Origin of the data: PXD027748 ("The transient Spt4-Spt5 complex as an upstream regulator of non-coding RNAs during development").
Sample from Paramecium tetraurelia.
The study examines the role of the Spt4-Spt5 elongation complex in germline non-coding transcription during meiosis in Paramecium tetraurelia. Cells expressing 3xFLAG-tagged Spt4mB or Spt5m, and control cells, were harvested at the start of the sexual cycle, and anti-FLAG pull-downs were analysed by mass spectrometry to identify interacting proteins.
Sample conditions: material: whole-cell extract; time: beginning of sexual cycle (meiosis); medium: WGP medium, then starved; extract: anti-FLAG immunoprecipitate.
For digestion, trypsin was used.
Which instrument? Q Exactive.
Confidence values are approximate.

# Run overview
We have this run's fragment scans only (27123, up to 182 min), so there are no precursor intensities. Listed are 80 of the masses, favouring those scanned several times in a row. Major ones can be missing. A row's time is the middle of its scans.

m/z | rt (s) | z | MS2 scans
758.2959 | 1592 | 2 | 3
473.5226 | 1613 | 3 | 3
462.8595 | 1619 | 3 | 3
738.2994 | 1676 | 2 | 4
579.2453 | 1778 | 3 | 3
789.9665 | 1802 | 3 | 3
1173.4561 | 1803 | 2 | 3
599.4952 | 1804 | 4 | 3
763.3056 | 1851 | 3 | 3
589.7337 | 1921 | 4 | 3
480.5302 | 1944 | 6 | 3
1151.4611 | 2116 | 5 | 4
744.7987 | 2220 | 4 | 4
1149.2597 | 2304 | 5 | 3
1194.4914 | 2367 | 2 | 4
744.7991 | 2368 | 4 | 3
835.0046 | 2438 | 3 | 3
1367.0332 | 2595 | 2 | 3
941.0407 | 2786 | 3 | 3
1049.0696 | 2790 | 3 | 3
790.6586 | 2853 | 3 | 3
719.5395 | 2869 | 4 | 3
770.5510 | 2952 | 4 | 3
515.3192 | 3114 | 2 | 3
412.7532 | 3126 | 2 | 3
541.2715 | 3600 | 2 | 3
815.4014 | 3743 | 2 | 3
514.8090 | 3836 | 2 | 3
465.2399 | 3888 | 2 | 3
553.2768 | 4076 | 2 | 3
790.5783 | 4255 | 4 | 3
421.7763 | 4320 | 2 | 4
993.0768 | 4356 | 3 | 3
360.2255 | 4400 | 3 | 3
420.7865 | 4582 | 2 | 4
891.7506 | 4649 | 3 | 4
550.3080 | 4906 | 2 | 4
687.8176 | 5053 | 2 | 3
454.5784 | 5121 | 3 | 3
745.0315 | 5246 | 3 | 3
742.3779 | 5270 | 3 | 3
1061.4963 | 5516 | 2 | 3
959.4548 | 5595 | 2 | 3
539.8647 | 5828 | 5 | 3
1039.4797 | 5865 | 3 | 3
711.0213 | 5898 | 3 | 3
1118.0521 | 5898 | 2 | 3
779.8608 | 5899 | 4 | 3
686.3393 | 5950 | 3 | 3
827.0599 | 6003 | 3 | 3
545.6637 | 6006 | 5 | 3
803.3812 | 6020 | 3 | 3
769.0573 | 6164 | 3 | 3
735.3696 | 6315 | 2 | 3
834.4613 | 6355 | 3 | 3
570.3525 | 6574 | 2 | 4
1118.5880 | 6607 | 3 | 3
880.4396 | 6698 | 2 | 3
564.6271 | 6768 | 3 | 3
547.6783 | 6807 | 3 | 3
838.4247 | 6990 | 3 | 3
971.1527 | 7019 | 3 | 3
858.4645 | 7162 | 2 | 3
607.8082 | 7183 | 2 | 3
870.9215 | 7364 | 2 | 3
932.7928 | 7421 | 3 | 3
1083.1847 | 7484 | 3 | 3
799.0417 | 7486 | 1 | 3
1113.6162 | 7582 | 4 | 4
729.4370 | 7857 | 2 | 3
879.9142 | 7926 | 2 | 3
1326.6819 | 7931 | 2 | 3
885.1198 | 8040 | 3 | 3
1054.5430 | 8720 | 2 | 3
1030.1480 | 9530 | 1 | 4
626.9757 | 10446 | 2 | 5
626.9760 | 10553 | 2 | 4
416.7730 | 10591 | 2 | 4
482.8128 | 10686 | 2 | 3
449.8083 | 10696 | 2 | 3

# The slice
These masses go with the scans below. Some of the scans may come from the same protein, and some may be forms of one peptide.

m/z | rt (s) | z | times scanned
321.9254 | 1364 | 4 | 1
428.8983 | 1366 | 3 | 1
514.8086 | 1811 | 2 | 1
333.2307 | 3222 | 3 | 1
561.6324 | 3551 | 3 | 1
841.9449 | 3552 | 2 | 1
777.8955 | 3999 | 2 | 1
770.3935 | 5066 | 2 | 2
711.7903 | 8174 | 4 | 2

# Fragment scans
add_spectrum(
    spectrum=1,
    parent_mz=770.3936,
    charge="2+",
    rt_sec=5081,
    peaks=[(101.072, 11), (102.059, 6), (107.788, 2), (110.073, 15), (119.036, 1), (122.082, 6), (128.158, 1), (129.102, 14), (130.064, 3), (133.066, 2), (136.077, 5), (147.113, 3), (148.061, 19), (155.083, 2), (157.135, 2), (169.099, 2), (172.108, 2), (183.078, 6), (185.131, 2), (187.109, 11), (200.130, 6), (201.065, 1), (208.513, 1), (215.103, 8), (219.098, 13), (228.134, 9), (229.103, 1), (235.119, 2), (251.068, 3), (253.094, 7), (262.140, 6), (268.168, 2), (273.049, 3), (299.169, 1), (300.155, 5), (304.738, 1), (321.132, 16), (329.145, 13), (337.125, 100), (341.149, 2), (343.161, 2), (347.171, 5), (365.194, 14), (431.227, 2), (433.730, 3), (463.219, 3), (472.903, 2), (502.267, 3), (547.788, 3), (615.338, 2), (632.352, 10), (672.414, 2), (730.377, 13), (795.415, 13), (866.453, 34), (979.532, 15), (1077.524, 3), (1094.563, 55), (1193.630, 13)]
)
Plausible peptides:
1. NIHPGLYAIDVQAE [0.99]
Matched peaks: 1094.563 (b_10) | 866.453 (b_8) | 148.061 (y_1) | 979.532 (b_9) | 110.073 (H immonium) | 365.194 (b_3) | 1193.630 (b_11) | 795.415 (b_7) | 329.145 (y_3-H2O) | 219.098 (y_2) | 187.109 (internal-DV-CO) | 101.072 (Q immonium) | 632.352 (b_6) | 228.134 (b_2) | 215.103 (internal-DV) | 136.077 (Y immonium) | 300.155 (internal-AID) | 502.267 (internal-PGLYA) | 433.730 (b_8++) | 547.788 (b_10++) | 463.219 (internal-YAID) | 155.083 (internal-PG) | 343.161 (internal-DVQ) | 431.227 (internal-PGLY) | 185.131 (internal-AI) | 235.119 (internal-HP) | 268.168 (internal-PGL) | 157.135 (internal-AI-CO)

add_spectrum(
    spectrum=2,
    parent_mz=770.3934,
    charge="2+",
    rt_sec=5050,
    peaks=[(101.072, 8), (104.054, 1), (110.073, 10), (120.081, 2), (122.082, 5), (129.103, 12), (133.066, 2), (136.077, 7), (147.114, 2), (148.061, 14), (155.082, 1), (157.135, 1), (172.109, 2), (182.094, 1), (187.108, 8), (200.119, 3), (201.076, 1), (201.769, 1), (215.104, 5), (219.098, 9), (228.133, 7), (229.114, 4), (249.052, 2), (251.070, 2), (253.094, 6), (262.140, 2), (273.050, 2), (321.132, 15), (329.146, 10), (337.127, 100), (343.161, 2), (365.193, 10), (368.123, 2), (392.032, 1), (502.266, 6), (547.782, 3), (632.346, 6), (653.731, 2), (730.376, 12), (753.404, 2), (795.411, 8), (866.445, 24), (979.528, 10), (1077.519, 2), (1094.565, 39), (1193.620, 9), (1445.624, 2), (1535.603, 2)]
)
Same precursor as scan 1. Recurring here: scan 1's b_7, b_8, b_9, b_10, b_10++, b_11, y_1 and y_2.
Plausible peptides:
1. NIHPGLYAIDVQAE [0.99]
Matched peaks: 1094.565 (b_10) | 866.445 (b_8) | 148.061 (y_1) | 329.146 (y_3-H2O) | 365.193 (b_3) | 110.073 (H immonium) | 979.528 (b_9) | 219.098 (y_2) | 1193.620 (b_11) | 187.108 (internal-DV-CO) | 795.411 (b_7) | 228.133 (b_2) | 136.077 (Y immonium) | 632.346 (b_6) | 502.266 (internal-PGLYA) | 215.104 (internal-DV) | 547.782 (b_10++) | 1077.519 (b_10-NH3) | 343.161 (internal-DVQ) | 155.082 (internal-PG)

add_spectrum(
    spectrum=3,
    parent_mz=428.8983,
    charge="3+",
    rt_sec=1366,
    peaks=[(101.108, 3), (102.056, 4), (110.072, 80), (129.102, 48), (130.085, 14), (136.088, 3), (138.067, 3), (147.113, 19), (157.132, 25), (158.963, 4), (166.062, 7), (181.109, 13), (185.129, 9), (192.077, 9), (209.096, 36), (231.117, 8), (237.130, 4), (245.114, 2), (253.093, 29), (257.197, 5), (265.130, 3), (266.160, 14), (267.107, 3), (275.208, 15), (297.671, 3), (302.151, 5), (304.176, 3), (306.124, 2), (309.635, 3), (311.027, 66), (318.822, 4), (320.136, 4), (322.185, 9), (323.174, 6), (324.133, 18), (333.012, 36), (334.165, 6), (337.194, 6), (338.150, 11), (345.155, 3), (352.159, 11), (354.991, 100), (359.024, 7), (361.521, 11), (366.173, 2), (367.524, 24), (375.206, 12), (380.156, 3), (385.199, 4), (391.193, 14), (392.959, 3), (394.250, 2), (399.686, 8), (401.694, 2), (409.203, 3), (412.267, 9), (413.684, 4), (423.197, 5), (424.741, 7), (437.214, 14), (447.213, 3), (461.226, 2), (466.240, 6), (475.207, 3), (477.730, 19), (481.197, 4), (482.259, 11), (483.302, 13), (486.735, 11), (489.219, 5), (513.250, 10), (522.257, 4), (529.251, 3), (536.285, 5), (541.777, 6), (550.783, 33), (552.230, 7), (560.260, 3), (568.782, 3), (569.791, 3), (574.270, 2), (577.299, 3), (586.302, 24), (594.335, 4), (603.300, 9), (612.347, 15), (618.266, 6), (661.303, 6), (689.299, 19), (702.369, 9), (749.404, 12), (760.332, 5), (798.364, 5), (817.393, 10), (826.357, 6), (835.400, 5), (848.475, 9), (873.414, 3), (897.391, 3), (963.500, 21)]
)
Plausible peptides:
1. LAHDVHEAHKK [0.99]
Matched peaks: 110.072 (H immonium) | 129.102 (y_1-H2O) | 550.783 (y_9++) | 157.132 (a_2) | 367.524 (y_9+++) | 586.302 (y_10++) | 963.500 (y_8) | 147.113 (y_1) | 612.347 (y_5) | 275.208 (y_2) | 130.085 (y_1-NH3) | 437.214 (b_4) | 483.302 (y_4) | 375.206 (y_6++) | 749.404 (y_6) | 352.159 (internal-HDV) | 482.259 (y_8++) | 848.475 (y_7) | 322.185 (b_3) | 185.129 (b_2) | 412.267 (y_3) | 424.741 (y_7++) | 466.240 (internal-EAHK) | 541.777 (y_9-H2O++) | 257.197 (y_2-H2O) | 536.285 (b_5) | 423.197 (internal-AHDV) | 489.219 (internal-HDVH) | 594.335 (y_5-H2O) | 102.056 (E immonium) | 475.207 (internal-HEAH) | 297.671 (y_5-H2O++) | 577.299 (y_10-H2O++) | 304.176 (b_3-H2O) | 569.791 (b_10++) | 101.108 (K immonium) | 873.414 (b_8) | 401.694 (b_7++)

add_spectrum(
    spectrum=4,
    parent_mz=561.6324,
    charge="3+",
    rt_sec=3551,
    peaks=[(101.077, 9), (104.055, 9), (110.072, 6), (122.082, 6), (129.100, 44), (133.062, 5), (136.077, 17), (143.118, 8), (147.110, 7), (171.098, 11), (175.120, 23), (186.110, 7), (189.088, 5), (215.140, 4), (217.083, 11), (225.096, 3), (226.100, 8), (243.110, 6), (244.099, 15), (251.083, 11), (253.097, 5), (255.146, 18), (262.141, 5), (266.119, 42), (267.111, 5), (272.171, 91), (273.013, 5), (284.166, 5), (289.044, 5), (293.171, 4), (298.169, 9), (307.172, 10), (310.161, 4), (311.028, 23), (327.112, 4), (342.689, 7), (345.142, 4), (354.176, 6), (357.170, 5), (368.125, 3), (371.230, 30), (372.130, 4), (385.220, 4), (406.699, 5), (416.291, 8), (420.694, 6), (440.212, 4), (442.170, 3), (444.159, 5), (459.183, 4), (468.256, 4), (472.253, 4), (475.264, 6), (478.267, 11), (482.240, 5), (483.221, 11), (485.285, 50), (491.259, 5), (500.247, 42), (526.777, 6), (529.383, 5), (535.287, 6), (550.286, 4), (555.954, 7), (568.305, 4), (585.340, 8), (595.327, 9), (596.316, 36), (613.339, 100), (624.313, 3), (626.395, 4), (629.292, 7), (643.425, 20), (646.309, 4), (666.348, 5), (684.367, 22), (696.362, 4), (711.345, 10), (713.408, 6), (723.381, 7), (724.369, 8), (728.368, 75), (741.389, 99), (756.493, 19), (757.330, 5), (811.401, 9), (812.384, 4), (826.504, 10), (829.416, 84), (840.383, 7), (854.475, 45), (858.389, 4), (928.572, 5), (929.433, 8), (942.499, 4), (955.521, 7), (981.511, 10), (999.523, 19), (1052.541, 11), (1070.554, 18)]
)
Plausible peptides:
1. KGANEIAGLTDQNVPR [0.99]
Matched peaks: 613.339 (b_6) | 741.389 (b_8) | 272.171 (y_2) | 829.416 (y_7) | 728.368 (y_6) | 485.285 (y_4) | 854.475 (b_9) | 500.247 (b_5) | 596.316 (y_5-NH3) | 175.120 (y_1) | 684.367 (b_7) | 999.523 (y_9) | 1070.554 (b_11) | 255.146 (y_2-NH3) | 478.267 (b_10++) | 483.221 (b_5-NH3) | 1052.541 (b_11-H2O) | 217.083 (internal-TD) | 711.345 (y_6-NH3) | 307.172 (b_6++) | 981.511 (y_9-H2O) | 811.401 (y_7-H2O) | 595.327 (b_6-H2O) | 298.169 (b_6-H2O++) | 724.369 (b_8-NH3) | 585.340 (a_6) | 555.954 (precursor-NH3+++) | 955.521 (b_10) | 342.689 (b_7++) | 723.381 (b_8-H2O) | 354.176 (b_4-NH3) | 243.110 (internal-QN) | 526.777 (b_11-H2O++) | 666.348 (b_7-H2O) | 406.699 (y_7-NH3++) | 491.259 (y_9-H2O++) | 482.240 (b_5-H2O) | 189.088 (internal-TD-CO) | 215.140 (internal-LT) | 942.499 (y_8) | 468.256 (y_4-NH3) | 812.384 (y_7-NH3) | 459.183 (internal-TDQN) | 345.142 (internal-TDQ) | 472.253 (a_5)

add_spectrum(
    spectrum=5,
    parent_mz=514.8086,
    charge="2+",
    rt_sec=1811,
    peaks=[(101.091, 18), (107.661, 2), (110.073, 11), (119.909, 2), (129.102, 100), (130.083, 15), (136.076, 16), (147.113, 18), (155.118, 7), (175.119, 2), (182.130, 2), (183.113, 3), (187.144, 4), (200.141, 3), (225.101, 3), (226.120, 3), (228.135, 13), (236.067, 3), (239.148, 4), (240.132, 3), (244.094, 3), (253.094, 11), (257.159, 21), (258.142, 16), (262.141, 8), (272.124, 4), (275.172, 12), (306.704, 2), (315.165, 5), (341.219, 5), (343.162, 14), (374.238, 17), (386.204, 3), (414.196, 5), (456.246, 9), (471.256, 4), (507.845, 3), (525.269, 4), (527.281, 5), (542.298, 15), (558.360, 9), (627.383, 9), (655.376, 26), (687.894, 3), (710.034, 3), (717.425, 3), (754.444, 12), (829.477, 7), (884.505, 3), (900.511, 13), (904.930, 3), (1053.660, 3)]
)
Plausible peptides:
1. KADGVAIVQK [0.99]
Matched peaks: 129.102 (y_1-H2O) | 655.376 (b_7) | 257.159 (y_2-H2O) | 147.113 (y_1) | 374.238 (y_3) | 258.142 (y_2-NH3) | 542.298 (b_6) | 343.162 (internal-ADGV) | 900.511 (y_9) | 228.135 (internal-GVA) | 754.444 (b_8) | 275.172 (y_2) | 627.383 (a_7) | 558.360 (y_5) | 829.477 (y_8) | 341.219 (internal-IVQ) | 315.165 (b_3) | 525.269 (b_6-NH3) | 272.124 (internal-DGV) | 471.256 (b_5) | 200.141 (b_2) | 183.113 (b_2-NH3) | 244.094 (internal-ADG) | 182.130 (b_2-H2O)

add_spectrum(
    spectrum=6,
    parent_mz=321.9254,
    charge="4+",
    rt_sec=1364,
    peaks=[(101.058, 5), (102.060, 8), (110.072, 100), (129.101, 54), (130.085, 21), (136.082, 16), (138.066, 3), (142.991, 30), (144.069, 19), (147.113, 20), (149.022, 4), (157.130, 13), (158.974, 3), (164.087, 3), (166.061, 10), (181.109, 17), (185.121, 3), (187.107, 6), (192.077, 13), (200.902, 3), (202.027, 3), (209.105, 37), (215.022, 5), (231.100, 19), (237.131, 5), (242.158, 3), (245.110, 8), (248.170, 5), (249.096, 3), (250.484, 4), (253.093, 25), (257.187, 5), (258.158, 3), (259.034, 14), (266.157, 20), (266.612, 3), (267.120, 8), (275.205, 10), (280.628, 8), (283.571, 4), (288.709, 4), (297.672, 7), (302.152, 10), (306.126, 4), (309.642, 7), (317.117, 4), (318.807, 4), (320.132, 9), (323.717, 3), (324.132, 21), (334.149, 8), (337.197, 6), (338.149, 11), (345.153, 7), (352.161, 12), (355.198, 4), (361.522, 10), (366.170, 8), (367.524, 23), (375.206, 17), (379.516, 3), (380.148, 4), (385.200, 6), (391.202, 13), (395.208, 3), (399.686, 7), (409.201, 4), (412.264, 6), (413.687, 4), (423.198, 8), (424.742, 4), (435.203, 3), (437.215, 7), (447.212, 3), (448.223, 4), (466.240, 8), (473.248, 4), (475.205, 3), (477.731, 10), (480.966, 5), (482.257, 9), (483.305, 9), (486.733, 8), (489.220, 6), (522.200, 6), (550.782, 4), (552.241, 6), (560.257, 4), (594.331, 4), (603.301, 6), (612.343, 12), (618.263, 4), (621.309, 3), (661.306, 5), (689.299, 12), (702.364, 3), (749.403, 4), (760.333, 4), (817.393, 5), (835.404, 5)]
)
The same neutral mass as scan 3, at another charge and at about the same time. The peaks in common include scan 3's y_4, y_5, y_6, y_6++, y_7++, y_8++, y_9++ and y_9+++.
Plausible peptides:
1. LAHDVHEAHKK [0.99]
Matched peaks: 110.072 (H immonium) | 129.101 (y_1-H2O) | 367.524 (y_9+++) | 130.085 (y_1-NH3) | 324.132 (internal-AHD) | 147.113 (y_1) | 375.206 (y_6++) | 391.202 (y_10+++) | 352.161 (internal-HDV) | 612.343 (y_5) | 275.205 (y_2) | 482.257 (y_8++) | 483.305 (y_4) | 466.240 (internal-EAHK) | 423.198 (internal-AHDV) | 297.672 (y_5-H2O++) | 437.215 (b_4) | 412.264 (y_3) | 489.220 (internal-HDVH) | 337.197 (internal-AHK) | 424.742 (y_7++) | 550.782 (y_9++) | 749.403 (y_6) | 594.331 (y_5-H2O) | 473.248 (y_8-H2O++) | 475.205 (internal-HEAH) | 242.158 (y_4++)

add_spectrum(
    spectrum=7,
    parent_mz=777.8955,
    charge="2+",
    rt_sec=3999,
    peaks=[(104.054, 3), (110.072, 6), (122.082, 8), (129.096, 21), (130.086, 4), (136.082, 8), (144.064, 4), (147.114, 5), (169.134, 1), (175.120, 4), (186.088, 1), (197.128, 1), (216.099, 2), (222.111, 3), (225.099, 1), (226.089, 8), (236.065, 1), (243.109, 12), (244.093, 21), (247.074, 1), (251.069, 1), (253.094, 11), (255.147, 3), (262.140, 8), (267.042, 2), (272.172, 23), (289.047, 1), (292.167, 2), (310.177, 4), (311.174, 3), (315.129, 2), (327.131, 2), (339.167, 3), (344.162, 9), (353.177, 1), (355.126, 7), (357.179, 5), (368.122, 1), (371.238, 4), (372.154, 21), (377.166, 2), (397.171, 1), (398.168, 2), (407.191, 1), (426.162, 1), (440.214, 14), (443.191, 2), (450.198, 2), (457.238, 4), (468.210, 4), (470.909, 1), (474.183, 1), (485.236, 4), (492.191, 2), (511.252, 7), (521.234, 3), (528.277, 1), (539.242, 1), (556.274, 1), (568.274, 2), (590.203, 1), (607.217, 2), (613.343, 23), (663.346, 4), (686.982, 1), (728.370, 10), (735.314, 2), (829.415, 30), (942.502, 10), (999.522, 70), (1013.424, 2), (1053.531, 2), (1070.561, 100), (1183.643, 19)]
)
Compared with scan 4, the neutral mass is about 128.10 Da lighter. The peaks in common include scan 4's y_1, y_2, y_6, y_7, y_8 and y_9. Shifted by that mass: scan 4's b_5 to 372.154 (b_4 here), b_6 to 485.236 (b_5 here), b_7 to 556.274 (b_6 here).
Plausible peptides:
1. GANEIAGLTDQNVPR [0.99]
Matched peaks: 1070.561 (y_10) | 999.522 (y_9) | 829.415 (y_7) | 613.343 (y_5) | 272.172 (y_2) | 244.093 (internal-NE) | 372.154 (b_4) | 1183.643 (y_11) | 243.109 (b_3) | 728.370 (y_6) | 942.502 (y_8) | 355.126 (b_4-NH3) | 357.179 (internal-NEI) | 485.236 (b_5) | 457.238 (a_5) | 175.120 (y_1) | 468.210 (b_5-NH3) | 371.238 (y_3) | 339.167 (internal-NEI-H2O) | 255.147 (y_2-NH3) | 311.174 (internal-NVP) | 315.129 (internal-ANE) | 216.099 (internal-NE-CO) | 1053.531 (y_10-NH3) | 186.088 (internal-AN) | 528.277 (a_6) | 556.274 (b_6) | 539.242 (b_6-NH3) | 197.128 (internal-VP) | 225.099 (b_3-H2O) | 169.134 (internal-VP-CO)

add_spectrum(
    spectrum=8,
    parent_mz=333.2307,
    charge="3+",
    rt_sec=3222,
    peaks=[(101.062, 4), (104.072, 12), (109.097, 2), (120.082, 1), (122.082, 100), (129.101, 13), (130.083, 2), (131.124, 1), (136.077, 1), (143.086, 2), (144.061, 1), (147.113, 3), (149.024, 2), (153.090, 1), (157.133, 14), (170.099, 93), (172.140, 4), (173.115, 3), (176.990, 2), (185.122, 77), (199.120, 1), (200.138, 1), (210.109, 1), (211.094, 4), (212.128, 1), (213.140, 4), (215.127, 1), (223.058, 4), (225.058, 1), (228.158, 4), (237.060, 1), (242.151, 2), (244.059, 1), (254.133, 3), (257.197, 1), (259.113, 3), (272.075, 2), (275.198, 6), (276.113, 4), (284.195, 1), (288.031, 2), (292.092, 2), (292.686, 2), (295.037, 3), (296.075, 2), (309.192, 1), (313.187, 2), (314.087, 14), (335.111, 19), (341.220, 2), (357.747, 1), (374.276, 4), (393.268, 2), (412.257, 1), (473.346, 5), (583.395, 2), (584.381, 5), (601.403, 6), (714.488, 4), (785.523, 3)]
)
Plausible peptides:
1. VLALQVVKK [0.90]
Matched peaks: 129.101 (y_1-H2O) | 601.403 (y_5) | 473.346 (y_4) | 584.381 (y_5-NH3) | 714.488 (y_6) | 374.276 (y_3) | 785.523 (y_7) | 147.113 (y_1) | 393.268 (y_7++) | 357.747 (y_6++) | 257.197 (y_2-H2O) | 284.195 (b_3)

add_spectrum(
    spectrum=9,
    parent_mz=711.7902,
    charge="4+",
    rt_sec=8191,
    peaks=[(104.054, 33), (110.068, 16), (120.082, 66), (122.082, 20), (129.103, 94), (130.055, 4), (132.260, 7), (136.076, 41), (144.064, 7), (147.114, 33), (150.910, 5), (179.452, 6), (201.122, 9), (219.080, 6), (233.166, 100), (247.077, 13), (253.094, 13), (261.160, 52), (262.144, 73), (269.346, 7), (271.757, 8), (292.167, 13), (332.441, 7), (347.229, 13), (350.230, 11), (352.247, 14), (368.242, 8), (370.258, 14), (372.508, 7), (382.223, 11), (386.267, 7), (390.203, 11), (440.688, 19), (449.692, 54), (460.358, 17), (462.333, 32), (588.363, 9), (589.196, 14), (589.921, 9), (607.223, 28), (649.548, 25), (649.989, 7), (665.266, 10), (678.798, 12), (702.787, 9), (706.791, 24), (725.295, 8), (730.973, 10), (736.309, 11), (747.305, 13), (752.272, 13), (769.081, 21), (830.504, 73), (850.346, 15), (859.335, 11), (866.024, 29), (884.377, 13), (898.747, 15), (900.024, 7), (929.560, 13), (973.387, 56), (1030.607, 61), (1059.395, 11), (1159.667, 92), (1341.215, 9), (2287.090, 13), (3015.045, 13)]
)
Plausible peptides: no confident match

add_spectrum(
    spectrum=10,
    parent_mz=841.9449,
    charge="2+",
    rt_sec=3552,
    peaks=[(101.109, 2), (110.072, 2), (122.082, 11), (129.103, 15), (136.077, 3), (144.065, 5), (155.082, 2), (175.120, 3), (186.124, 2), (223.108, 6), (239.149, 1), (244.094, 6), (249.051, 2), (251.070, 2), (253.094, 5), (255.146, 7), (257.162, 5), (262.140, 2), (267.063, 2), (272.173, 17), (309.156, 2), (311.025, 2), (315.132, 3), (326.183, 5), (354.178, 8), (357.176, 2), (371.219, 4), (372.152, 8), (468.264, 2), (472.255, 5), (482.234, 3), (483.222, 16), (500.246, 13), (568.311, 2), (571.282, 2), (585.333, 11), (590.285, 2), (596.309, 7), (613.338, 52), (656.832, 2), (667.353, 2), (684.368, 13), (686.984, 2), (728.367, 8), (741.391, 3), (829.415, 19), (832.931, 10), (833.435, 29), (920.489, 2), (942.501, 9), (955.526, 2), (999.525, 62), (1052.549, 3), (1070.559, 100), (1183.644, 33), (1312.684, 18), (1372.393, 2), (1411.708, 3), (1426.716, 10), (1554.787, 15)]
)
Same neutral mass as scan 4, at another charge and at about the same time. The peaks in common include scan 4's b_10, b_11, y_1, y_2, y_6, y_7, y_8 and y_9.
Plausible peptides:
1. KGANEIAGLTDQNVPR [0.99]
Matched peaks: 1070.559 (b_11) | 999.525 (y_9) | 613.338 (b_6) | 1183.644 (y_11) | 833.435 (precursor-NH3++) | 829.415 (y_7) | 1312.684 (y_12) | 272.173 (y_2) | 483.222 (b_5-NH3) | 1554.787 (y_15) | 684.368 (b_7) | 500.246 (b_5) | 585.333 (a_6) | 1426.716 (y_13) | 832.931 (precursor-H2O++) | 942.501 (y_8) | 372.152 (internal-GANE) | 354.178 (b_4-NH3) | 728.367 (y_6) | 255.146 (y_2-NH3) | 596.309 (b_6-NH3) | 244.094 (internal-NE) | 257.162 (b_3) | 472.255 (a_5) | 1052.549 (b_11-H2O) | 482.234 (b_5-H2O) | 315.132 (internal-ANE) | 175.120 (y_1) | 741.391 (b_8) | 1411.708 (b_14) | 667.353 (b_7-NH3) | 357.176 (internal-NEI) | 101.109 (a_1) | 955.526 (b_10) | 468.264 (y_4-NH3) | 186.124 (b_2) | 656.832 (b_13++) | 239.149 (b_3-H2O)

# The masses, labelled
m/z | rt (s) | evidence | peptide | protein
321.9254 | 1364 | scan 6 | LAHDVHEAHKK | 40S ribosomal protein S6 (A0DEG1)
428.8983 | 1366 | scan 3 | LAHDVHEAHKK | 40S ribosomal protein S6 (A0DEG1)
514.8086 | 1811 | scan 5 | KADGVAIVQK | 40S ribosomal protein S6 (A0DEG1)
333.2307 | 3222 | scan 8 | VLALQVVKK | 40S ribosomal protein S6 (A0DEG1)
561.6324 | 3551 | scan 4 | KGANEIAGLTDQNVPR | 40S ribosomal protein S6 (A0DEG1)
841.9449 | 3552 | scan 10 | KGANEIAGLTDQNVPR | 40S ribosomal protein S6 (A0DEG1)
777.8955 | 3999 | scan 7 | GANEIAGLTDQNVPR | 40S ribosomal protein S6 (A0DEG1)
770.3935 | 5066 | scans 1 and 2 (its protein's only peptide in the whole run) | NIHPGLYAIDVQAE | Spt4/RpoE2 zinc finger domain-containing protein (A0CZM1) (rests on one peptide)
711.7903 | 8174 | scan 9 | unknown | -

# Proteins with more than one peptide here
- Scans 3, 4, 5, 6, 7, 8 and 10: 5 peptides of 40S ribosomal protein S6 (GSPATT00016254001, A0DEG1). These scans cover residues 108-131, 149-158 and 215-225 of its 298 residues.